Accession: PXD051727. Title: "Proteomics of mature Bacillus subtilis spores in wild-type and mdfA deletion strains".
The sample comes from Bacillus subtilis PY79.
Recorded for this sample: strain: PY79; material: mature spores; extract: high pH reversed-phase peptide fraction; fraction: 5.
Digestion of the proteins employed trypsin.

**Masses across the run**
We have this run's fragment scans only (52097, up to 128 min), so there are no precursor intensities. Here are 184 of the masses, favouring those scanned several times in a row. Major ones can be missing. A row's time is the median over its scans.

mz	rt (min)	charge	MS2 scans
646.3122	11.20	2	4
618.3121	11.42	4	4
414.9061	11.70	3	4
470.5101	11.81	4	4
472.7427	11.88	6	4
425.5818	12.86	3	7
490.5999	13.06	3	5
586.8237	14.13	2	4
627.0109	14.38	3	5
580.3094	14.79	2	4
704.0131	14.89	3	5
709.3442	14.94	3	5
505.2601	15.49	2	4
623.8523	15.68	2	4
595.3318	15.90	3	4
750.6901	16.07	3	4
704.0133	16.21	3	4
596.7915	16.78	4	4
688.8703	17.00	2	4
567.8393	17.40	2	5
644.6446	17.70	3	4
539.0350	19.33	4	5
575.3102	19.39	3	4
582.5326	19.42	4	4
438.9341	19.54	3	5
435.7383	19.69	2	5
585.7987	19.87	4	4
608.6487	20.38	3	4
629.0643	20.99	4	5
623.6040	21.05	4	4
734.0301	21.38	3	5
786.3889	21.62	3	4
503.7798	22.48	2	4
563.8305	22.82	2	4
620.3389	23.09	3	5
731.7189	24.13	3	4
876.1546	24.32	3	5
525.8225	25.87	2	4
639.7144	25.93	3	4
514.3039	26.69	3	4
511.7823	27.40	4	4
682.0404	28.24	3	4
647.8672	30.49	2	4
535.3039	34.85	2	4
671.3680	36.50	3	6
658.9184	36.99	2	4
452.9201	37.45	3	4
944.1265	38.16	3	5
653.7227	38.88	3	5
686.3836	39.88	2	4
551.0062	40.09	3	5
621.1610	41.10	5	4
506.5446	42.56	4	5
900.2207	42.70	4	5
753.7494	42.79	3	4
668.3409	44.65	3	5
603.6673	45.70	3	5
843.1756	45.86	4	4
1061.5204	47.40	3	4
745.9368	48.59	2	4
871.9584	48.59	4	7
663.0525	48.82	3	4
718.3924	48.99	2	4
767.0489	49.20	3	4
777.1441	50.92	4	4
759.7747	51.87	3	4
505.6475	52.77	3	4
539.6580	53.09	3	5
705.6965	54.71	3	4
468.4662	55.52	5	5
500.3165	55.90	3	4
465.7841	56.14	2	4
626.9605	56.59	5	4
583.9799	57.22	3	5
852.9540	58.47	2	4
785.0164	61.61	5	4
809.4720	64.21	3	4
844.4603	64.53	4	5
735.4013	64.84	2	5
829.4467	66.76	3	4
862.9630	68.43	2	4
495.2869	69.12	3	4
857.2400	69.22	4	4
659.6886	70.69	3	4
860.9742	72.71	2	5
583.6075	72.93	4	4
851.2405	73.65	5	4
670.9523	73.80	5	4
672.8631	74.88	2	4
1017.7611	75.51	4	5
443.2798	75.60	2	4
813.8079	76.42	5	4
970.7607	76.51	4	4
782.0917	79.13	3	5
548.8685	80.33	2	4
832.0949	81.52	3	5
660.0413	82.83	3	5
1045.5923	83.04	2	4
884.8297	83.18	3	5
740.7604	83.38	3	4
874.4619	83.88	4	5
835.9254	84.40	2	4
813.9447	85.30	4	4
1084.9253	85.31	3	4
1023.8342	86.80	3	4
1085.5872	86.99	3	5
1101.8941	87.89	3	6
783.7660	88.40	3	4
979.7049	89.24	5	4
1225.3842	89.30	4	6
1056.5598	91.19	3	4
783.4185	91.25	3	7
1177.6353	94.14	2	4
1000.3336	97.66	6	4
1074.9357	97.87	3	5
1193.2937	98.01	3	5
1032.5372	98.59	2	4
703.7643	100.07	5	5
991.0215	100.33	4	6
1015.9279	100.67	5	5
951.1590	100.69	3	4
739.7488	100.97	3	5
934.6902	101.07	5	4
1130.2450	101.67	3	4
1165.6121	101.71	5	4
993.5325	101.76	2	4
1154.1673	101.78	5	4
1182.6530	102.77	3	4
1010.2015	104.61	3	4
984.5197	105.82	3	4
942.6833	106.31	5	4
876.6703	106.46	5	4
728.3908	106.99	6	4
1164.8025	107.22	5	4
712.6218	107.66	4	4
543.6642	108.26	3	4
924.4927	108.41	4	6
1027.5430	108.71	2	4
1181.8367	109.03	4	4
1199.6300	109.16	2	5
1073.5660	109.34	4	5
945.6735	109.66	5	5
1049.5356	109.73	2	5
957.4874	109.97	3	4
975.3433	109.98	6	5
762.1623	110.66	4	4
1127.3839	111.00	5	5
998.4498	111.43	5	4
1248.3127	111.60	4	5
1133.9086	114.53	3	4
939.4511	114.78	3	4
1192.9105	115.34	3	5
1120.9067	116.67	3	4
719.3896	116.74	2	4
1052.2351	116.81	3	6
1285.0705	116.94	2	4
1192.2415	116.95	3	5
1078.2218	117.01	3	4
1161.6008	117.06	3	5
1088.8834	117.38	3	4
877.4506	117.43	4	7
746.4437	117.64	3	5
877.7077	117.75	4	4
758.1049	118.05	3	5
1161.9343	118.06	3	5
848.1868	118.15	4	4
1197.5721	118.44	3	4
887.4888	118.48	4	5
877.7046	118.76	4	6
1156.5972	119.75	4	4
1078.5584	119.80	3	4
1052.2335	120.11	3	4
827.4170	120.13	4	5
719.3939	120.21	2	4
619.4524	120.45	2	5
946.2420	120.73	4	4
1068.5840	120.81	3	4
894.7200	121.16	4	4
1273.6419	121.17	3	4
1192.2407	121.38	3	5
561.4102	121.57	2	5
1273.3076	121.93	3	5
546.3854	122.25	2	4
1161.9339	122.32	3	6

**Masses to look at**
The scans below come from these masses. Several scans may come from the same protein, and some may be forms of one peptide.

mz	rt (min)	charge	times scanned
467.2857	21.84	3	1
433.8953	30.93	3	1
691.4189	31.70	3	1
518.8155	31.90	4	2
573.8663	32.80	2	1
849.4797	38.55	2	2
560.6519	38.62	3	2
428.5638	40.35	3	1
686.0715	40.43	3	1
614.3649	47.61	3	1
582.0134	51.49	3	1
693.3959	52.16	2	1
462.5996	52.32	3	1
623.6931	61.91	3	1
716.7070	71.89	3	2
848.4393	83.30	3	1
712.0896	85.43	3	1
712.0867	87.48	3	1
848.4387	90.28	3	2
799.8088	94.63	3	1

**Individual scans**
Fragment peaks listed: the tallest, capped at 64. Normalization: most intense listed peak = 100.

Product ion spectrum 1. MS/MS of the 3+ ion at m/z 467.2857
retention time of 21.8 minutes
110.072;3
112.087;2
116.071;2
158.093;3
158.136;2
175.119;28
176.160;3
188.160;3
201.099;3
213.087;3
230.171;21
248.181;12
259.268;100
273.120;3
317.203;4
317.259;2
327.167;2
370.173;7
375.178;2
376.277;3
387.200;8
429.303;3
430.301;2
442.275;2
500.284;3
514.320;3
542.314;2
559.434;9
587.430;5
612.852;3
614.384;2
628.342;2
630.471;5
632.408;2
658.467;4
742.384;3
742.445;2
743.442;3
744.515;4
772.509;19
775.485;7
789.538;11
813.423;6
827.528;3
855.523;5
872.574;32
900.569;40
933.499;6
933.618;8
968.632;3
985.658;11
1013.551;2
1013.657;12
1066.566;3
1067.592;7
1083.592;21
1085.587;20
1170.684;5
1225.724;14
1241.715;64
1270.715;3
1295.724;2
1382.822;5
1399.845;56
Assignments: [(112.087, "Imm-R-NH3"), (158.093, "y(1)-NH3"), (175.119, "y(1)"), (230.171, "intact tag"), (273.120, "y(2)-NH3"), (370.173, "y(3)-NH3"), (387.200, "y(3)"), (442.275, "b(4)-NH3(2+)"), (500.284, "y(4)"), (559.434, "a(1)"), (587.430, "b(1)"), (628.342, "y(5)"), (630.471, "a(2)"), (658.467, "b(2)"), (742.384, "y(6)"), (744.515, "a(3)"), (772.509, "b(3)"), (813.423, "y(7)"), (872.574, "a(4)"), (900.569, "b(4)"), (985.658, "a(5)"), (1013.657, "b(5)"), (1225.724, "b(7)"), (1399.845, "p")]
Sequences that fit:
1) [TMT6plex]-K[TMT6plex]ANQLPDR (0.99)
From: Oligopeptidase PepF (pepF, O31605)

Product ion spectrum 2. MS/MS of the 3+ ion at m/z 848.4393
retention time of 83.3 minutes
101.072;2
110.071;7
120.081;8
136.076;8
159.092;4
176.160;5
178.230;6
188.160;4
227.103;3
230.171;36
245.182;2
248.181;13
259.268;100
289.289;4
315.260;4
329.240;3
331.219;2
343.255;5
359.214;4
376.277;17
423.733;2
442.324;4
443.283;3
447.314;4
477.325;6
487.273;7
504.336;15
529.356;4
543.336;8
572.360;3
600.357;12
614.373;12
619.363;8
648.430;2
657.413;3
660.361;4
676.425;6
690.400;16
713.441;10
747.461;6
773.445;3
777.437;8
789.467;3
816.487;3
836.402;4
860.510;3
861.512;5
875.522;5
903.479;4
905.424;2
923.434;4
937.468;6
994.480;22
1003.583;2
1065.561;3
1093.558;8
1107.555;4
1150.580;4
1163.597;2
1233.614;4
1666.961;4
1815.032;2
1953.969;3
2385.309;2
Assignments: [(136.076, "Imm-Y"), (159.092, "Imm-W"), (230.171, "intact tag"), (329.240, "b(1)"), (376.277, "y(1)"), (447.314, "y(2)"), (504.336, "y(3)"), (543.336, "b(3)"), (614.373, "b(4)"), (619.363, "y(4)"), (690.400, "y(5)"), (777.437, "b(5)"), (789.467, "y(6)"), (937.468, "b(6)"), (994.480, "b(7)"), (1065.561, "a(8)"), (1093.558, "b(8)"), (1150.580, "b(9)"), (1233.614, "b(10)-H2O")]
Sequences that fit:
1) [TMT6plex]-VVDAYC[Carbamidomethyl]GVGTIGM[Oxidation]WVADGAK[TMT6plex] (0.99)
From: Uncharacterized RNA methyltransferase YfjO (yfjO, O31545)

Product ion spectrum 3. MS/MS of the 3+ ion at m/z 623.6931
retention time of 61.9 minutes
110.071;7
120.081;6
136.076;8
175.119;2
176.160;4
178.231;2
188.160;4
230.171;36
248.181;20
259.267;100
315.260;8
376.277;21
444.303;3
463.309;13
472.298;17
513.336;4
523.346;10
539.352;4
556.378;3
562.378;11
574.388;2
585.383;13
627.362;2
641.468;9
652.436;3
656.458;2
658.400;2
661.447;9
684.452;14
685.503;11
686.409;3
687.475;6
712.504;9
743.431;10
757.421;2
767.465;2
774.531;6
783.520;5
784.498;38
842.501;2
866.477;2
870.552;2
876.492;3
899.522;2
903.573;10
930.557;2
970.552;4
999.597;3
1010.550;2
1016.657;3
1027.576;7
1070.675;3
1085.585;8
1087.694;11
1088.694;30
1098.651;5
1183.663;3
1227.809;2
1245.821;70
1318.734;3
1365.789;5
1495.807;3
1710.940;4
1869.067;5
Assignments: [(120.081, "Imm-F"), (136.076, "Imm-Y"), (230.171, "intact tag"), (376.277, "y(1)"), (523.346, "y(2)"), (539.352, "b(3)-NH3"), (556.378, "b(3)"), (652.436, "b(4)-NH3"), (686.409, "y(3)"), (743.431, "y(4)"), (767.465, "b(5)-NH3"), (842.501, "y(5)"), (899.522, "y(6)"), (970.552, "b(7)"), (1010.550, "b(8)-NH3"), (1027.576, "b(8)"), (1085.585, "y(8)"), (1183.663, "b(10)"), (1869.067, "p")]
Sequences that fit:
1) [TMT6plex]-RLGIN[Deamidated]GEGVGYFK[TMT6plex] (0.98)
From: Uncharacterized RNA methyltransferase YfjO (yfjO, O31545)

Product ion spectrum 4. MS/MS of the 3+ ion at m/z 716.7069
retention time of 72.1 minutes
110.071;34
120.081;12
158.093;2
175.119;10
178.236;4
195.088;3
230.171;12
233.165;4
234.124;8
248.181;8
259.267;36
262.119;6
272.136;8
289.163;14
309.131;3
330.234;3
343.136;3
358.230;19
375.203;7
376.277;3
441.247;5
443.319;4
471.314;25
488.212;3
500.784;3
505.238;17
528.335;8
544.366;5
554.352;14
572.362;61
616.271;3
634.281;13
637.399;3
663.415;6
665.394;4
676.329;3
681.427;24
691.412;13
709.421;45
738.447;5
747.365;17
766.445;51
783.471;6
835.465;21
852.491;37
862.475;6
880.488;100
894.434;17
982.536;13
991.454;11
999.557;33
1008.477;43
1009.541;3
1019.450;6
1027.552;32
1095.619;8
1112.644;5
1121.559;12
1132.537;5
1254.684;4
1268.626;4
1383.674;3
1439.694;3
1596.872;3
Assignments: [(110.071, "Imm-H"), (120.081, "Imm-F"), (158.093, "y(1)-NH3"), (175.119, "y(1)"), (195.088, "HG internal"), (230.171, "intact tag"), (234.124, "NF-CO internal"), (262.119, "NF internal"), (272.136, "y(2)-NH3"), (289.163, "y(2)"), (309.131, "y(5)-NH3(2+)"), (330.234, "a(1)"), (358.230, "b(1)"), (375.203, "NFI internal"), (443.319, "a(2)"), (471.314, "b(2)"), (488.212, "y(4)-NH3"), (505.238, "y(4)"), (544.366, "a(3)"), (554.352, "b(3)-H2O"), (572.362, "b(3)"), (616.271, "y(5)-H2O"), (634.281, "y(5)"), (681.427, "a(4)"), (691.412, "b(4)-H2O"), (709.421, "b(4)"), (738.447, "a(5)"), (747.365, "y(6)"), (766.445, "b(5)"), (852.491, "a(6)"), (862.475, "b(6)-H2O"), (880.488, "b(6)"), (894.434, "y(7)"), (991.454, "y(8)-NH3"), (999.557, "a(7)"), (1008.477, "y(8)"), (1009.541, "b(7)-H2O"), (1027.552, "b(7)"), (1121.559, "y(9)"), (1254.684, "b(9)"), (1268.626, "y(10)"), (1439.694, "y(12)")]
Sequences that fit:
1) [TMT6plex]-QITHGNFINFLESENR (0.99)
From: Oligopeptidase PepF (pepF, O31605)

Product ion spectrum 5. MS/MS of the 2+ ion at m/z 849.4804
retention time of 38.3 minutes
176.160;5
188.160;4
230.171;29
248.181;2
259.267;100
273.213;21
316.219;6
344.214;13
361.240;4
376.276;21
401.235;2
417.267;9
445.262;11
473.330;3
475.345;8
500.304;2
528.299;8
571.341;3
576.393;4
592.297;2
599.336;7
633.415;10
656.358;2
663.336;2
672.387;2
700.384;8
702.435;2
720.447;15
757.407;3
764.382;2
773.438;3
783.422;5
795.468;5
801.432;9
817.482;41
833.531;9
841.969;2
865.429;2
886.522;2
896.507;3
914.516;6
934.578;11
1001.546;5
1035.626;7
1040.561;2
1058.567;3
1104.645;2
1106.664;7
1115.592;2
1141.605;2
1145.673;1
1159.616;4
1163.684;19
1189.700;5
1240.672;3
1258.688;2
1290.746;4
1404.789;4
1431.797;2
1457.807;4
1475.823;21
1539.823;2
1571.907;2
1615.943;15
Assignments: [(230.171, "intact tag"), (316.219, "a(1)"), (344.214, "b(1)"), (376.276, "y(1)"), (417.267, "y(6)(2+)"), (445.262, "b(2)"), (475.345, "y(2)"), (528.299, "b(3)-CH4SO"), (576.393, "y(3)"), (592.297, "b(3)"), (599.336, "b(4)-CH4SO"), (633.415, "y(4)"), (663.336, "b(4)"), (700.384, "b(5)-CH4SO"), (702.435, "y(5)-H2O"), (720.447, "y(5)"), (764.382, "b(5)"), (801.432, "b(6)-CH4SO"), (817.482, "p-CH4SO(2+)"), (833.531, "y(6)"), (865.429, "b(6)"), (914.516, "b(7)-CH4SO"), (934.578, "y(7)"), (1001.546, "b(8)-CH4SO"), (1035.626, "y(8)"), (1058.567, "b(9)-CH4SO"), (1106.664, "y(9)"), (1159.616, "b(10)-CH4SO"), (1189.700, "y(10)-CH4SO"), (1258.688, "b(11)-CH4SO"), (1290.746, "y(11)-CH4SO")]
Sequences that fit:
1) [TMT6plex]-NTM[Oxidation]ATTLSGTVK[TMT6plex] (0.99)
From: Oligopeptidase PepF (pepF, O31605)

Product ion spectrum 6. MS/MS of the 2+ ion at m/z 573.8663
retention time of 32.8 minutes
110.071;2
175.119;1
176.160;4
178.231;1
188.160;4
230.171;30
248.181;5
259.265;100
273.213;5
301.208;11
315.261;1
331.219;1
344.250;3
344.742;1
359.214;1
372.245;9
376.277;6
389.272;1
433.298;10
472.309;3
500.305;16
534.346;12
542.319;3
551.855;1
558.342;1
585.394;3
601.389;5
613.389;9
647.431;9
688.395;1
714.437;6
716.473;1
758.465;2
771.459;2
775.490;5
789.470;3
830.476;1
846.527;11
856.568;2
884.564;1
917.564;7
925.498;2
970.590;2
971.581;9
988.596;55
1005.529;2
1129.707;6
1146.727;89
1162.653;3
Assignments: [(230.171, "intact tag"), (273.213, "a(1)"), (301.208, "b(1)"), (344.250, "a(2)"), (372.245, "b(2)"), (376.277, "y(1)"), (433.298, "y(2)"), (472.309, "a(3)"), (500.305, "b(3)"), (534.346, "y(3)"), (585.394, "a(4)"), (613.389, "b(4)"), (647.431, "y(4)"), (714.437, "b(5)"), (758.465, "y(5)-NH3"), (771.459, "b(6)"), (775.490, "y(5)"), (846.527, "y(6)"), (1146.727, "p")]
Sequences that fit:
1) [TMT6plex]-AAQLTGK[TMT6plex] (0.99)
From: Uncharacterized RNA methyltransferase YfjO (yfjO, O31545)

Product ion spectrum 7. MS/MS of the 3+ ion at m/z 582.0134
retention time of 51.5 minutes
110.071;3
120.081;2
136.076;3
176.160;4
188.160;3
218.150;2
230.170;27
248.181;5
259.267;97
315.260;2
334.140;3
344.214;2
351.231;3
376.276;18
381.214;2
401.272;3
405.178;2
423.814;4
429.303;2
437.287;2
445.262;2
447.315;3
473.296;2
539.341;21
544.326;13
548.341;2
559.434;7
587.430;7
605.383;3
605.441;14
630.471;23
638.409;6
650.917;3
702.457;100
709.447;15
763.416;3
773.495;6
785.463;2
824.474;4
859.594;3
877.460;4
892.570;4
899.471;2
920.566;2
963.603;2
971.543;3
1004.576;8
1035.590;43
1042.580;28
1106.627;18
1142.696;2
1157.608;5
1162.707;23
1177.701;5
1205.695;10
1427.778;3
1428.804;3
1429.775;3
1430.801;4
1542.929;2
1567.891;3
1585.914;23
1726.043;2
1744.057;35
Assignments: [(120.081, "Imm-F"), (136.076, "Imm-Y"), (230.170, "intact tag"), (334.140, "N[Deamidated]AF internal"), (376.276, "y(1)"), (405.178, "AFDA internal"), (539.341, "y(2)"), (559.434, "a(1)"), (587.430, "b(1)"), (638.409, "y(3)"), (702.457, "b(2)"), (709.447, "y(4)"), (773.495, "b(3)"), (824.474, "y(5)"), (892.570, "a(4)"), (920.566, "b(4)"), (971.543, "y(6)"), (1035.590, "b(5)"), (1042.580, "y(7)"), (1106.627, "b(6)"), (1157.608, "y(8)"), (1177.701, "a(7)"), (1205.695, "b(7)")]
Sequences that fit:
1) [TMT6plex]-K[TMT6plex]N[Deamidated]AFDAVYK[TMT6plex] (0.99)
From: Oligopeptidase PepF (pepF, O31605)

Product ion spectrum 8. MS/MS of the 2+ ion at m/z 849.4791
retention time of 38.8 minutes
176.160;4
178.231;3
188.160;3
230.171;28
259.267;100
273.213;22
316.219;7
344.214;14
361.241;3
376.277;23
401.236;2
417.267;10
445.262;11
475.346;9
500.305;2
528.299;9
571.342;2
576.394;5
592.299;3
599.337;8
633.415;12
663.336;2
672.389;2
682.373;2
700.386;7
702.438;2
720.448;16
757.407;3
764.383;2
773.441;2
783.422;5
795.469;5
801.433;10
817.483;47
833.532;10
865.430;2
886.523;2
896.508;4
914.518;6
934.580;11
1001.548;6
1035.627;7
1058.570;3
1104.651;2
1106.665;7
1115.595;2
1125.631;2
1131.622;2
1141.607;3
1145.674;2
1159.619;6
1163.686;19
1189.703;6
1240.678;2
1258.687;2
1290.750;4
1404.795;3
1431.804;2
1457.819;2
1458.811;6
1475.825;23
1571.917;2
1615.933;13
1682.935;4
The same precursor as scan 5. The peaks in common include scan 5's y(3), y(4), y(5), y(6), y(6)(2+), y(7), y(8) and y(9).
Assignments: [(230.171, "intact tag"), (316.219, "a(1)"), (344.214, "b(1)"), (376.277, "y(1)"), (417.267, "y(6)(2+)"), (445.262, "b(2)"), (475.346, "y(2)"), (528.299, "b(3)-CH4SO"), (576.394, "y(3)"), (592.299, "b(3)"), (599.337, "b(4)-CH4SO"), (633.415, "y(4)"), (663.336, "b(4)"), (700.386, "b(5)-CH4SO"), (702.438, "y(5)-H2O"), (720.448, "y(5)"), (764.383, "b(5)"), (801.433, "b(6)-CH4SO"), (817.483, "p-CH4SO(2+)"), (833.532, "y(6)"), (865.430, "b(6)"), (914.518, "b(7)-CH4SO"), (934.580, "y(7)"), (1001.548, "b(8)-CH4SO"), (1035.627, "y(8)"), (1058.570, "b(9)-CH4SO"), (1106.665, "y(9)"), (1159.619, "b(10)-CH4SO"), (1189.703, "y(10)-CH4SO"), (1258.687, "b(11)-CH4SO"), (1290.750, "y(11)-CH4SO")]
Sequences that fit:
1) [TMT6plex]-NTM[Oxidation]ATTLSGTVK[TMT6plex] (0.99)
From: Oligopeptidase PepF (pepF, O31605)

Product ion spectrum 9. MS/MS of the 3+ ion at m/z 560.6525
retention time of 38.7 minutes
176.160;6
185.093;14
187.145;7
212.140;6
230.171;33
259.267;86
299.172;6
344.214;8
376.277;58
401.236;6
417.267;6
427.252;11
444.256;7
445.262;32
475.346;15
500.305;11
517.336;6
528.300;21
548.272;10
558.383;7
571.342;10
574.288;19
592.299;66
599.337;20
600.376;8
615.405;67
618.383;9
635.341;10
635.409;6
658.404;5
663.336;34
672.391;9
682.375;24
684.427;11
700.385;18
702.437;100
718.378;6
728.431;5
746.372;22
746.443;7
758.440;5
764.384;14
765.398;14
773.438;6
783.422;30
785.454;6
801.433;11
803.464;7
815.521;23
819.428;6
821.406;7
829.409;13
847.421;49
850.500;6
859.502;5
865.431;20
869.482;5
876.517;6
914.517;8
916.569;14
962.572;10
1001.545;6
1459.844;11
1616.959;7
Against scan 8, this peptide measures about 18.01 Da lighter. The peaks in common include scan 8's b(1), b(2), b(3), b(4), b(5), b(6), y(1) and y(2). Moved by the same mass: scan 8's y(3) to 558.383, y(4) to 615.405, y(5) to 702.437, y(6) to 815.521, y(7) to 916.569.
Assignments: [(230.171, "intact tag"), (344.214, "b(1)"), (376.277, "y(1)"), (417.267, "a(2)"), (427.252, "b(2)-H2O"), (445.262, "b(2)"), (475.346, "y(2)"), (500.305, "y(8)-H2O(2+)"), (528.300, "b(3)-CH4SO"), (558.383, "y(3)"), (574.288, "b(3)-H2O"), (592.299, "b(3)"), (599.337, "b(4)-CH4SO"), (615.405, "y(4)"), (635.341, "a(4)"), (663.336, "b(4)"), (684.427, "y(5)-H2O"), (700.385, "b(5)-CH4SO"), (702.437, "y(5)"), (746.372, "b(5)-H2O"), (764.384, "b(5)"), (801.433, "b(6)-CH4SO"), (815.521, "y(6)"), (847.421, "b(6)-H2O"), (865.431, "b(6)"), (914.517, "b(7)-CH4SO"), (916.569, "y(7)"), (1001.545, "b(8)-CH4SO")]
Sequences that fit:
1) [TMT6plex]-NTM[Oxidation]ATTLSGT[Dehydrated]VK[TMT6plex] (0.90)
From: Oligopeptidase PepF (pepF, O31605)

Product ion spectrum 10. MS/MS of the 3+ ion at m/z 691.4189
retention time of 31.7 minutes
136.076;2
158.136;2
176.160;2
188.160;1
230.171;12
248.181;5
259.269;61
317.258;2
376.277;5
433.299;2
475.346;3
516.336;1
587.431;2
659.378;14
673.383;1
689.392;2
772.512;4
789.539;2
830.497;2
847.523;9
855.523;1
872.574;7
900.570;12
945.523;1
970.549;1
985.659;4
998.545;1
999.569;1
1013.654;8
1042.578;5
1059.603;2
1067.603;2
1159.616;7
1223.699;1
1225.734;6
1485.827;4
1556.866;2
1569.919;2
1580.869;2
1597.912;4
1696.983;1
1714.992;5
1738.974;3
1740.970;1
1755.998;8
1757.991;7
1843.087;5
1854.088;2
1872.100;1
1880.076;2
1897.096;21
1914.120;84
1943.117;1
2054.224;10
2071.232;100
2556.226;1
Against scan 1, the neutral mass is about 672.40 Da heavier. Shared peaks include that scan's b(1), b(3), b(4), b(5) and b(7). Shifted by that mass: scan 1's y(1) to 847.523 (y(5) here), y(3) to 1059.603 (y(7) here), y(7) to 1485.827 (y(11) here).
Assignments: [(230.171, "intact tag"), (376.277, "y(1)"), (475.346, "y(2)"), (587.431, "b(1)"), (772.512, "b(3)"), (830.497, "y(5)-NH3"), (847.523, "y(5)"), (872.574, "a(4)"), (900.570, "b(4)"), (945.523, "y(6)-NH3"), (985.659, "a(5)"), (1013.654, "b(5)"), (1042.578, "y(7)-NH3"), (1059.603, "y(7)"), (1225.734, "b(7)"), (1485.827, "y(11)"), (1569.919, "a(10)"), (1597.912, "b(10)"), (1696.983, "b(11)")]
Sequences that fit:
1) [TMT6plex]-K[TMT6plex]ANQLPDRSEVK[TMT6plex] (0.90)
From: Oligopeptidase PepF (pepF, O31605)

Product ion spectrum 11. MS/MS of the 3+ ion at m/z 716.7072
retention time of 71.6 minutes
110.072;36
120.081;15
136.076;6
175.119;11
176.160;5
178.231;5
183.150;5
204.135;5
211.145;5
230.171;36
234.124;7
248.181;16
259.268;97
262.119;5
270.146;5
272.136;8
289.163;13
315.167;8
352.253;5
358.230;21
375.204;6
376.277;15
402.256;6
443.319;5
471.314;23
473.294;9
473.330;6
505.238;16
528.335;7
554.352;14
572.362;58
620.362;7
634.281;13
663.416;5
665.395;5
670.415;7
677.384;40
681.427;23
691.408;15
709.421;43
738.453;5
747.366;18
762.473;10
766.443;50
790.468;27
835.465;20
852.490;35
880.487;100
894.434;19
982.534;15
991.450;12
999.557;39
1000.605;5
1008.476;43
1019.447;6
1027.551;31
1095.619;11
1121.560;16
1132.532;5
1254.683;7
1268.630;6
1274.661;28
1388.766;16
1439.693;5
The same precursor as scan 4. The peaks in common include that scan's y(4), y(5), y(6), y(7), y(8), y(9), y(10) and y(12).
Assignments: [(110.072, "Imm-H"), (120.081, "Imm-F"), (175.119, "y(1)"), (230.171, "intact tag"), (234.124, "NF-CO internal"), (262.119, "NF internal"), (272.136, "y(2)-NH3"), (289.163, "y(2)"), (358.230, "b(1)"), (375.204, "NFI internal"), (443.319, "a(2)"), (471.314, "b(2)"), (505.238, "y(4)"), (554.352, "b(3)-H2O"), (572.362, "b(3)"), (634.281, "y(5)"), (681.427, "a(4)"), (691.408, "b(4)-H2O"), (709.421, "b(4)"), (738.453, "a(5)"), (747.366, "y(6)"), (766.443, "b(5)"), (852.490, "a(6)"), (880.487, "b(6)"), (894.434, "y(7)"), (991.450, "y(8)-NH3"), (999.557, "a(7)"), (1008.476, "y(8)"), (1027.551, "b(7)"), (1121.560, "y(9)"), (1254.683, "b(9)"), (1268.630, "y(10)"), (1439.693, "y(12)")]
Sequences that fit:
1) [TMT6plex]-QITHGNFINFLESENR (0.99)
From: Oligopeptidase PepF (pepF, O31605)

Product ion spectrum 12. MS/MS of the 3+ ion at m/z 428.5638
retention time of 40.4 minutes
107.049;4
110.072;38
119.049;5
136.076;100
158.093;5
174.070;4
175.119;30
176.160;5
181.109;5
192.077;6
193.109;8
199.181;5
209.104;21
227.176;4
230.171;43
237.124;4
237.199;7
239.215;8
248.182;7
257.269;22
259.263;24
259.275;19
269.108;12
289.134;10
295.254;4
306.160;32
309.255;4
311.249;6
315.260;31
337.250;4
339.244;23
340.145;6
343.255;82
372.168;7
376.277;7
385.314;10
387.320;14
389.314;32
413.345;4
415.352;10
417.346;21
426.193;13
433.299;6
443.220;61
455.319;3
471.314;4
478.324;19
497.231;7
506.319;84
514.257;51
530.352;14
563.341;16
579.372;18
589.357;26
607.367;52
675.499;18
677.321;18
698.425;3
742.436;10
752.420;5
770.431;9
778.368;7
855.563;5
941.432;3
Assignments: [(110.072, "Imm-H"), (136.076, "Imm-Y"), (158.093, "y(1)-NH3"), (175.119, "y(1)"), (181.109, "AH-CO internal"), (209.104, "AH internal"), (230.171, "intact tag"), (269.108, "HM internal"), (289.134, "y(2)-NH3"), (306.160, "y(2)"), (315.260, "a(1)"), (340.145, "AHM internal"), (343.255, "b(1)"), (372.168, "YAH internal"), (426.193, "y(3)-NH3"), (443.220, "y(3)"), (478.324, "a(2)"), (497.231, "y(4)-NH3"), (506.319, "b(2)"), (514.257, "y(4)"), (579.372, "a(3)"), (589.357, "b(3)-H2O"), (607.367, "b(3)"), (677.321, "y(5)"), (742.436, "a(4)"), (752.420, "b(4)-H2O"), (770.431, "b(4)"), (778.368, "y(6)"), (941.432, "y(7)")]
Sequences that fit:
1) [TMT6plex]-LYTYAHMR (0.99)
From: Oligopeptidase PepF (pepF, O31605)

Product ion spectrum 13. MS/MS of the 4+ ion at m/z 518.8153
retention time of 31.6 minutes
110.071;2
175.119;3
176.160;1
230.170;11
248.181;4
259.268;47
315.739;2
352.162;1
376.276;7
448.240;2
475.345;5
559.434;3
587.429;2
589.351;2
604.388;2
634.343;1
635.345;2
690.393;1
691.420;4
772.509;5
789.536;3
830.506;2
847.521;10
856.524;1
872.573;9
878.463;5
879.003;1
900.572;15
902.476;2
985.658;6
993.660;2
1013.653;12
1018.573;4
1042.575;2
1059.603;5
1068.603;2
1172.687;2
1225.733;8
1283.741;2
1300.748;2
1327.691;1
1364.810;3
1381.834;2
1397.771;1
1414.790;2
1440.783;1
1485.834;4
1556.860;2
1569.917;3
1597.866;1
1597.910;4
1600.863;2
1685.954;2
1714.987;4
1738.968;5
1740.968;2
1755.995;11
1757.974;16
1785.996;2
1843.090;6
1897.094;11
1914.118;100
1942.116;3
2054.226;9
The same neutral mass as scan 10, at another charge and at about the same time. The peaks in common include scan 10's b(5), b(7), b(10), y(1), y(2), y(5), y(7) and y(11).
Assignments: [(230.170, "intact tag"), (376.276, "y(1)"), (475.345, "y(2)"), (559.434, "a(1)"), (587.429, "b(1)"), (604.388, "y(3)"), (691.420, "y(4)"), (772.509, "b(3)"), (847.521, "y(5)"), (872.573, "a(4)"), (900.572, "b(4)"), (985.658, "a(5)"), (1013.653, "b(5)"), (1042.575, "y(7)-NH3"), (1059.603, "y(7)"), (1172.687, "y(8)"), (1225.733, "b(7)"), (1300.748, "y(9)"), (1364.810, "b(8)-NH3"), (1381.834, "b(8)"), (1397.771, "y(10)-NH3"), (1414.790, "y(10)"), (1485.834, "y(11)"), (1569.917, "a(10)"), (1597.910, "b(10)")]
Sequences that fit:
1) [TMT6plex]-K[TMT6plex]ANQLPDRSEVK[TMT6plex] (0.99)
From: Oligopeptidase PepF (pepF, O31605)

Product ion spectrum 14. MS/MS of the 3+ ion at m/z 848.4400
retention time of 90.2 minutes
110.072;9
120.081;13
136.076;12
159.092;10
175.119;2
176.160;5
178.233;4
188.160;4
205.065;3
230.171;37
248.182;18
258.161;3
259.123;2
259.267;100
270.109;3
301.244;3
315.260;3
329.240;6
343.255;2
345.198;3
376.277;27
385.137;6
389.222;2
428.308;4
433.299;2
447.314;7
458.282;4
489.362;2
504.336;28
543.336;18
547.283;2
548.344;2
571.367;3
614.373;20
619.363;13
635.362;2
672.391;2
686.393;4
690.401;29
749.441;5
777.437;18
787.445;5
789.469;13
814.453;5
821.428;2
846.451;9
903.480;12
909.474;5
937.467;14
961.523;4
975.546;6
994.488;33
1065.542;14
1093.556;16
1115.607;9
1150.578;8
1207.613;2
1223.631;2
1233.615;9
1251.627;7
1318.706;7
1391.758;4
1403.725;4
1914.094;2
Same precursor as scan 2, but 7 min later. The peaks in common include scan 2's b(8), b(9), y(1), y(2), y(3), y(4), y(5) and y(6).
Assignments: [(136.076, "Imm-Y"), (159.092, "Imm-W"), (205.065, "GM[Oxidation] internal"), (230.171, "intact tag"), (301.244, "a(1)"), (329.240, "b(1)"), (376.277, "y(1)"), (428.308, "b(2)"), (447.314, "y(2)"), (504.336, "y(3)"), (543.336, "b(3)"), (614.373, "b(4)"), (619.363, "y(4)"), (672.391, "y(5)-H2O"), (690.401, "y(5)"), (749.441, "a(5)"), (777.437, "b(5)"), (789.469, "y(6)"), (909.474, "a(6)"), (937.467, "b(6)"), (975.546, "y(7)"), (994.488, "b(7)"), (1093.556, "b(8)"), (1115.607, "y(9)-CH4SO"), (1150.578, "b(9)"), (1223.631, "a(10)"), (1233.615, "b(10)-H2O"), (1251.627, "b(10)"), (1403.725, "b(12)-H2O")]
Sequences that fit:
1) [TMT6plex]-VVDAYC[Carbamidomethyl]GVGTIGM[Oxidation]WVADGAK[TMT6plex] (0.99)
From: Uncharacterized RNA methyltransferase YfjO (yfjO, O31545)

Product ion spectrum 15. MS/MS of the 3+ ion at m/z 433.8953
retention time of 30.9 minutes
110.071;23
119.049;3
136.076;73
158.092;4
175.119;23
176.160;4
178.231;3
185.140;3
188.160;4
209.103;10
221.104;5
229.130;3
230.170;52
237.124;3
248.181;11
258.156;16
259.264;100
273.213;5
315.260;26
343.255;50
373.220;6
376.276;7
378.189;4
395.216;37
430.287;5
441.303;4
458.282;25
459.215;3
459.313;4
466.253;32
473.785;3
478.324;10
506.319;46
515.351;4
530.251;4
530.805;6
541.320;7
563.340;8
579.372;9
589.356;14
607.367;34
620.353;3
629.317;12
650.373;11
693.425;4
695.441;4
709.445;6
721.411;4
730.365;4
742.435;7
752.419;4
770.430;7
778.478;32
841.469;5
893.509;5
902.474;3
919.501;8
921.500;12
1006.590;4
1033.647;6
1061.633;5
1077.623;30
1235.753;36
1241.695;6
Relative to scan 12, the neutral mass is about 15.99 Da heavier. Recurring here: that scan's b(1), b(2), b(3), b(4) and y(1). Shifted by that mass: that scan's y(3) to 459.215, y(4) to 530.251.
Assignments: [(110.071, "Imm-H"), (136.076, "Imm-Y"), (158.092, "y(1)-NH3"), (175.119, "y(1)"), (230.170, "intact tag"), (258.156, "y(2)-CH4SO"), (315.260, "a(1)"), (343.255, "b(1)"), (395.216, "y(3)-CH4SO"), (459.215, "y(3)"), (466.253, "y(4)-CH4SO"), (478.324, "a(2)"), (506.319, "b(2)"), (530.251, "y(4)"), (579.372, "a(3)"), (589.356, "b(3)-H2O"), (607.367, "b(3)"), (629.317, "y(5)-CH4SO"), (730.365, "y(6)-CH4SO"), (742.435, "a(4)"), (752.419, "b(4)-H2O"), (770.430, "b(4)"), (841.469, "b(5)")]
Sequences that fit:
1) [TMT6plex]-LYTYAHM[Oxidation]R (0.99)
From: Oligopeptidase PepF (pepF, O31605)

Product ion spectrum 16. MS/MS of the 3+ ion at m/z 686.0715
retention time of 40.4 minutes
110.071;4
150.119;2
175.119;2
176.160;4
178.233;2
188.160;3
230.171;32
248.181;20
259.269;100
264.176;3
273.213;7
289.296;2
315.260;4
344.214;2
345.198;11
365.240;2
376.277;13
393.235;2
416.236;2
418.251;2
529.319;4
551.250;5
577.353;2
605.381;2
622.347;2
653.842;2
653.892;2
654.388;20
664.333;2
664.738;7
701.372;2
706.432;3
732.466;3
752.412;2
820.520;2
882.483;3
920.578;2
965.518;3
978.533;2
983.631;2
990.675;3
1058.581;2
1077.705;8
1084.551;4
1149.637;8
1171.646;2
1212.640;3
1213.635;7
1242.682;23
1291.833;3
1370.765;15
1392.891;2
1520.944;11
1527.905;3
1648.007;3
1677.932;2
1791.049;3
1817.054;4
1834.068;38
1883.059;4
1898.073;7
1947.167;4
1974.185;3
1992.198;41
Assignments: [(230.171, "intact tag"), (345.198, "b(1)"), (376.277, "y(1)"), (418.251, "a(2)"), (664.738, "p-CH4SO(3+)"), (701.372, "b(5)-CH4SO"), (732.466, "y(10)(2+)"), (990.675, "y(5)"), (1077.705, "y(6)"), (1291.833, "y(8)"), (1392.891, "y(9)"), (1648.007, "y(12)-CH4SO")]
Sequences that fit:
1) [TMT6plex]-N[Deamidated]TM[Oxidation]ATTLSGTVK[TMT6plex]K[TMT6plex] (0.60)
2) [TMT6plex]-NTM[Oxidation]ATTLSGTVK[TMT6plex]K[TMT6plex] as its M+1 isotope (0.20)
3) something else (0.20)
Deamidation and a 13C precursor both add about 1 Da.
From: Oligopeptidase PepF (pepF, O31605), if the peptide is right

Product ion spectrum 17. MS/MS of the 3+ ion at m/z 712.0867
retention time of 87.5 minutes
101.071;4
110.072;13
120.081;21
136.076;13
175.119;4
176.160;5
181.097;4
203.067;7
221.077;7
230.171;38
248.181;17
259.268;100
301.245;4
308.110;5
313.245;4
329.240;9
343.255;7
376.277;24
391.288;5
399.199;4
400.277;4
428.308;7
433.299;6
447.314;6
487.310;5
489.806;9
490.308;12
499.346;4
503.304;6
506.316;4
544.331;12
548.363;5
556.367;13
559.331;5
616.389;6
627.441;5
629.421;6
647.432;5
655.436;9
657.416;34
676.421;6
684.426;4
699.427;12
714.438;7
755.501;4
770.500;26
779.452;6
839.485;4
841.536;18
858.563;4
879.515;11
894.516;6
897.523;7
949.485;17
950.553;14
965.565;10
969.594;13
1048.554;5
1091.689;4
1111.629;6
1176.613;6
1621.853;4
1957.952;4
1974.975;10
Assignments: [(101.071, "Imm-Q"), (120.081, "Imm-F"), (230.171, "intact tag"), (301.245, "a(1)"), (329.240, "b(1)"), (376.277, "y(1)"), (447.314, "y(2)"), (548.363, "y(3)"), (629.421, "y(4)-H2O"), (647.432, "y(4)"), (894.516, "y(15)-H2O(2+)"), (949.485, "b(7)"), (1048.554, "b(8)"), (1176.613, "b(9)")]
Sequences that fit:
1) [TMT6plex]-VGFETGEVQVVLVTAK[TMT6plex] (0.99)
From: Uncharacterized RNA methyltransferase YfjO (yfjO, O31545)

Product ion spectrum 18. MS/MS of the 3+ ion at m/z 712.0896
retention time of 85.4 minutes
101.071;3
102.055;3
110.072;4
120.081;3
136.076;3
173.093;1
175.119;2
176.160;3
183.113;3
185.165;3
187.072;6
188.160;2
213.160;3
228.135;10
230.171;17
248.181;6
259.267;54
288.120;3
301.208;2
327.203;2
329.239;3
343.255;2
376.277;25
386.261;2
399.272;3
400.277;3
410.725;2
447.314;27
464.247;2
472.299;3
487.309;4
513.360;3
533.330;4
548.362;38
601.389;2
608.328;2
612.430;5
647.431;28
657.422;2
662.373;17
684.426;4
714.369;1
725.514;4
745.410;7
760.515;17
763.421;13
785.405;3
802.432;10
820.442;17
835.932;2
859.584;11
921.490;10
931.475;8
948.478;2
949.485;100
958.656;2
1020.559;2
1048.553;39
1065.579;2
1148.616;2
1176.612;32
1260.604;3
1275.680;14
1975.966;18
The same precursor as scan 17, but 2 min earlier. Shared peaks include scan 17's b(1), b(7), b(8), b(9), y(1), y(2), y(3) and y(4).
Assignments: [(101.071, "Imm-Q"), (102.055, "Imm-E"), (120.081, "Imm-F"), (173.093, "TA internal"), (185.165, "VL-CO internal"), (187.072, "GE internal"), (213.160, "VL internal"), (228.135, "VQ internal"), (230.171, "intact tag"), (288.120, "ETG internal"), (327.203, "VQV internal"), (329.239, "b(1)"), (376.277, "y(1)"), (386.261, "b(2)"), (447.314, "y(2)"), (533.330, "b(3)"), (548.362, "y(3)"), (647.431, "y(4)"), (662.373, "b(4)"), (745.410, "b(5)-H2O"), (760.515, "y(5)"), (763.421, "b(5)"), (802.432, "b(6)-H2O"), (820.442, "b(6)"), (859.584, "y(6)"), (921.490, "a(7)"), (931.475, "b(7)-H2O"), (949.485, "b(7)"), (958.656, "y(7)"), (1020.559, "a(8)"), (1048.553, "b(8)"), (1148.616, "a(9)"), (1176.612, "b(9)"), (1275.680, "b(10)")]
Sequences that fit:
1) [TMT6plex]-VGFETGEVQVVLVTAK[TMT6plex] (0.99)
From: Uncharacterized RNA methyltransferase YfjO (yfjO, O31545)

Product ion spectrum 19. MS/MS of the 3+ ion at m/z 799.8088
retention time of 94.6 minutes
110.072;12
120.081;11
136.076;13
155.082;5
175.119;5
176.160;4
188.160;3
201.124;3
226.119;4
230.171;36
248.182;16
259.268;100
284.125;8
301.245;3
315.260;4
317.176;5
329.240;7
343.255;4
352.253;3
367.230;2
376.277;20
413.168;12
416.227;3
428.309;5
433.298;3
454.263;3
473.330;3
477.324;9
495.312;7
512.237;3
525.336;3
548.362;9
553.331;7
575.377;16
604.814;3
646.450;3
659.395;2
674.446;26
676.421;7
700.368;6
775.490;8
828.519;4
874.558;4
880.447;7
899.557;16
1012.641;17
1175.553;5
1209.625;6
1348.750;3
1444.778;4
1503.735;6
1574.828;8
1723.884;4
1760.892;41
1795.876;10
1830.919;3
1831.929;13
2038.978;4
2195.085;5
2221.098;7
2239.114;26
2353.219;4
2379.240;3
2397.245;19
Assignments: [(120.081, "Imm-F"), (226.119, "PGA internal"), (230.171, "intact tag"), (284.125, "PGE internal"), (301.245, "a(1)"), (329.240, "b(1)"), (376.277, "y(1)"), (413.168, "PGEE internal"), (428.309, "b(2)"), (477.324, "y(2)"), (512.237, "PGEEV internal"), (548.362, "y(3)"), (575.377, "b(3)"), (646.450, "a(4)"), (659.395, "y(4)-NH3"), (674.446, "b(4)"), (676.421, "y(4)"), (775.490, "y(5)"), (828.519, "b(6)"), (874.558, "y(6)"), (899.557, "b(7)"), (1012.641, "b(8)")]
Sequences that fit:
1) [TMT6plex]-VVFVPGALPGEEVVVQATK[TMT6plex] (0.99)
From: Uncharacterized RNA methyltransferase YfjO (yfjO, O31545)

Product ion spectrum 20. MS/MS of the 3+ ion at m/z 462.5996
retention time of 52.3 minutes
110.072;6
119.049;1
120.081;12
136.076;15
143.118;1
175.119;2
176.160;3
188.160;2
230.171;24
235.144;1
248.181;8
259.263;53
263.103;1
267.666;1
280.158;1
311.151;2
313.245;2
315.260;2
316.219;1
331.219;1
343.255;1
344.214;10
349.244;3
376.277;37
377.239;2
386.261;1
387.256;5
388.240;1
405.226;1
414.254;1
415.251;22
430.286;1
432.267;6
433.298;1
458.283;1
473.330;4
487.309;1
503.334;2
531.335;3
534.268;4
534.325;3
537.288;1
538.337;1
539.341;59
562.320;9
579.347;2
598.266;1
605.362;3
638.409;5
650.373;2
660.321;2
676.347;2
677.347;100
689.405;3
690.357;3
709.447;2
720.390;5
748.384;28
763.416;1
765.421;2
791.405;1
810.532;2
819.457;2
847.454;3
Against scan 7, the neutral mass is about 358.24 Da lighter. Recurring here: that scan's y(1), y(2), y(3) and y(4). Moved by the same mass: scan 7's b(2) to 344.214 (b(1) here), b(3) to 415.251 (b(2) here), b(4) to 562.320 (b(3) here), b(5) to 677.347 (b(4) here), b(6) to 748.384 (b(5) here).
Assignments: [(120.081, "Imm-F"), (136.076, "Imm-Y"), (230.171, "intact tag"), (263.103, "FD internal"), (316.219, "a(1)"), (344.214, "b(1)"), (376.277, "y(1)"), (387.256, "a(2)"), (415.251, "b(2)"), (534.325, "a(3)"), (539.341, "y(2)"), (562.320, "b(3)"), (638.409, "y(3)"), (660.321, "b(4)-NH3"), (677.347, "b(4)"), (709.447, "y(4)"), (720.390, "a(5)"), (748.384, "b(5)"), (819.457, "a(6)"), (847.454, "b(6)")]
Sequences that fit:
1) [TMT6plex]-NAFDAVYK[TMT6plex] (0.99)
From: Oligopeptidase PepF (pepF, O31605)

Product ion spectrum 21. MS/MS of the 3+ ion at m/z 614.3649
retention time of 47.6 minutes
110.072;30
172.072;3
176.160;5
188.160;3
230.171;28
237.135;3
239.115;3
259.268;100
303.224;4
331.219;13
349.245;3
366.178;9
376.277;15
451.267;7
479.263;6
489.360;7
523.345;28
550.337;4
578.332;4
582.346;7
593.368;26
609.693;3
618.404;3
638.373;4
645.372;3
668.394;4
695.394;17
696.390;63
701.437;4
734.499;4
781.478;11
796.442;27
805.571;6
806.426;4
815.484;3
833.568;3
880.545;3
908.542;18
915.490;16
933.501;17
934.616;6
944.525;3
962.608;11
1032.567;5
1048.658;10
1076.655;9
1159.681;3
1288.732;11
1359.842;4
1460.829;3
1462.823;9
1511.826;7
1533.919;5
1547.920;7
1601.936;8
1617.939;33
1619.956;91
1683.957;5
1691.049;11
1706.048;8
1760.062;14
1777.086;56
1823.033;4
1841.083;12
Assignments: [(230.171, "intact tag"), (349.245, "a(1)"), (376.277, "y(1)"), (489.360, "y(2)"), (618.404, "y(3)"), (701.437, "y(4)-CH4SO"), (734.499, "b(2)"), (805.571, "a(3)"), (815.484, "y(5)-CH4SO"), (833.568, "b(3)"), (934.616, "a(4)"), (944.525, "y(6)-CH4SO"), (962.608, "b(4)"), (1048.658, "a(5)"), (1076.655, "b(5)"), (1288.732, "b(7)-CH4SO"), (1841.083, "p")]
Sequences that fit:
1) [TMT6plex]-FK[TMT6plex]VENM[Oxidation]EIK[TMT6plex] (0.90)
From: Uncharacterized RNA methyltransferase YfjO (yfjO, O31545)

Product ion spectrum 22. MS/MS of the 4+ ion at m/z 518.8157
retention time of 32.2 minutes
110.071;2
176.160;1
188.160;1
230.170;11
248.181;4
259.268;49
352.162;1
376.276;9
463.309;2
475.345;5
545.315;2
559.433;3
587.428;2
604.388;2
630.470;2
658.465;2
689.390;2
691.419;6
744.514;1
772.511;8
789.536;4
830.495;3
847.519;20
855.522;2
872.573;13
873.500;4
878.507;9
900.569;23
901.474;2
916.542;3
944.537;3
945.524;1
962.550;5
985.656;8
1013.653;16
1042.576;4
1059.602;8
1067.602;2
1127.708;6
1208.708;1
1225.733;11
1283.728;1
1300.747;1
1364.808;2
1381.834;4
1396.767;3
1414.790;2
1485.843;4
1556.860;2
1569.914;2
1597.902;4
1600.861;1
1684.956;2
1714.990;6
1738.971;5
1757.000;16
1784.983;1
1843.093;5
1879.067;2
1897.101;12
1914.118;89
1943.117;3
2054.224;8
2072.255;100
Same neutral mass as scan 10, at another charge and at about the same time. Recurring here: that scan's b(4), b(5), b(7), b(10), y(1), y(2), y(5) and y(7).
Assignments: [(230.170, "intact tag"), (376.276, "y(1)"), (475.345, "y(2)"), (559.433, "a(1)"), (587.428, "b(1)"), (604.388, "y(3)"), (630.470, "a(2)"), (658.465, "b(2)"), (691.419, "y(4)"), (744.514, "a(3)"), (772.511, "b(3)"), (830.495, "y(5)-NH3"), (847.519, "y(5)"), (872.573, "a(4)"), (900.569, "b(4)"), (944.537, "y(6)-H2O"), (945.524, "y(6)-NH3"), (962.550, "y(6)"), (985.656, "a(5)"), (1013.653, "b(5)"), (1042.576, "y(7)-NH3"), (1059.602, "y(7)"), (1208.708, "b(7)-NH3"), (1225.733, "b(7)"), (1283.728, "y(9)-NH3"), (1300.747, "y(9)"), (1364.808, "b(8)-NH3"), (1381.834, "b(8)"), (1396.767, "y(10)-H2O"), (1414.790, "y(10)"), (1569.914, "a(10)"), (1597.902, "b(10)"), (2072.255, "p")]
Sequences that fit:
1) [TMT6plex]-K[TMT6plex]ANQLPDRSEVK[TMT6plex] (0.99)
From: Oligopeptidase PepF (pepF, O31605)

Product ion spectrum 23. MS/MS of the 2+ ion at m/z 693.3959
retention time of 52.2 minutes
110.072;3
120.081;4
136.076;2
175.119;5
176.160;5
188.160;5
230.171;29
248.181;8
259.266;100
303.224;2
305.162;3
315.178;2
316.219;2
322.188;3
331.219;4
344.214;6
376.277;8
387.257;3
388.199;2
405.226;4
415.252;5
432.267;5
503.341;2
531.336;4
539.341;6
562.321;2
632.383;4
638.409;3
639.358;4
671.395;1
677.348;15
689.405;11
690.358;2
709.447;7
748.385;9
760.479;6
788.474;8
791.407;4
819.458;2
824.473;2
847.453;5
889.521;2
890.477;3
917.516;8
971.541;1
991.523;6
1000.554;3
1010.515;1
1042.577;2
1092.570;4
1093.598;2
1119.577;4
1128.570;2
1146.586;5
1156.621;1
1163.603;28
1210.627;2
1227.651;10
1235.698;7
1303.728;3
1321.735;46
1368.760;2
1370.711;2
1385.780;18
Same neutral mass as scan 20, at another charge and at about the same time. Shared peaks include that scan's b(3), b(4), b(5), b(6), y(1), y(2), y(3) and y(4).
Assignments: [(120.081, "Imm-F"), (136.076, "Imm-Y"), (230.171, "intact tag"), (316.219, "a(1)"), (344.214, "b(1)"), (376.277, "y(1)"), (387.257, "a(2)"), (415.252, "b(2)"), (539.341, "y(2)"), (562.321, "b(3)"), (638.409, "y(3)"), (677.348, "b(4)"), (709.447, "y(4)"), (748.385, "b(5)"), (819.458, "a(6)"), (824.473, "y(5)"), (847.453, "b(6)"), (971.541, "y(6)"), (1010.515, "b(7)"), (1042.577, "y(7)"), (1385.780, "p")]
Sequences that fit:
1) [TMT6plex]-NAFDAVYK[TMT6plex] (0.99)
From: Oligopeptidase PepF (pepF, O31605)

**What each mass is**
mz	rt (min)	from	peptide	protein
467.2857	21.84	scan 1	[TMT6plex]-K[TMT6plex]ANQLPDR	pepF
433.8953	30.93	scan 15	[TMT6plex]-LYTYAHM[Oxidation]R	pepF
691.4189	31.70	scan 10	[TMT6plex]-K[TMT6plex]ANQLPDRSEVK[TMT6plex]	pepF
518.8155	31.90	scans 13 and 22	[TMT6plex]-K[TMT6plex]ANQLPDRSEVK[TMT6plex]	pepF
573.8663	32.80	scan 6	[TMT6plex]-AAQLTGK[TMT6plex]	yfjO
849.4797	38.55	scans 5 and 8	[TMT6plex]-NTM[Oxidation]ATTLSGTVK[TMT6plex]	pepF
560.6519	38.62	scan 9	[TMT6plex]-NTM[Oxidation]ATTLSGT[Dehydrated]VK[TMT6plex]	pepF
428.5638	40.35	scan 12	[TMT6plex]-LYTYAHMR	pepF
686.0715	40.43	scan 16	[TMT6plex]-N[Deamidated]TM[Oxidation]ATTLSGTVK[TMT6plex]K[TMT6plex] (uncertain)	pepF, if the peptide is right
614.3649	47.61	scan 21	[TMT6plex]-FK[TMT6plex]VENM[Oxidation]EIK[TMT6plex]	yfjO
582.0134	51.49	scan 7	[TMT6plex]-K[TMT6plex]N[Deamidated]AFDAVYK[TMT6plex]	pepF
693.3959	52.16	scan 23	[TMT6plex]-NAFDAVYK[TMT6plex]	pepF
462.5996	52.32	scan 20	[TMT6plex]-NAFDAVYK[TMT6plex]	pepF
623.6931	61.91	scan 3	[TMT6plex]-RLGIN[Deamidated]GEGVGYFK[TMT6plex]	yfjO
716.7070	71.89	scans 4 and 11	[TMT6plex]-QITHGNFINFLESENR	pepF
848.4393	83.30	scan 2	[TMT6plex]-VVDAYC[Carbamidomethyl]GVGTIGM[Oxidation]WVADGAK[TMT6plex]	yfjO
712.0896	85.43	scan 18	[TMT6plex]-VGFETGEVQVVLVTAK[TMT6plex]	yfjO
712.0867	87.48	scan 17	[TMT6plex]-VGFETGEVQVVLVTAK[TMT6plex]	yfjO
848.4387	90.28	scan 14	[TMT6plex]-VVDAYC[Carbamidomethyl]GVGTIGM[Oxidation]WVADGAK[TMT6plex]	yfjO
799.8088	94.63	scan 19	[TMT6plex]-VVFVPGALPGEEVVVQATK[TMT6plex]	yfjO

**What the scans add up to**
- Scans 1, 4, 5, 7, 8, 9, 10, 11, 12, 13, 15, 20, 22 and 23: 7 peptides of Oligopeptidase PepF (pepF, O31605). These scans cover residues 67-78, 140-147, 262-277, 281-289 and 296-307 of its 670 residues. Scan 16 may belong here too.
- Scans 2, 3, 6, 14, 17, 18, 19 and 21: 6 peptides of Uncharacterized RNA methyltransferase YfjO (yfjO, O31545). These scans cover residues 24-36, 39-57, 119-127, 214-229, 312-318 and 321-340 of its 466 residues.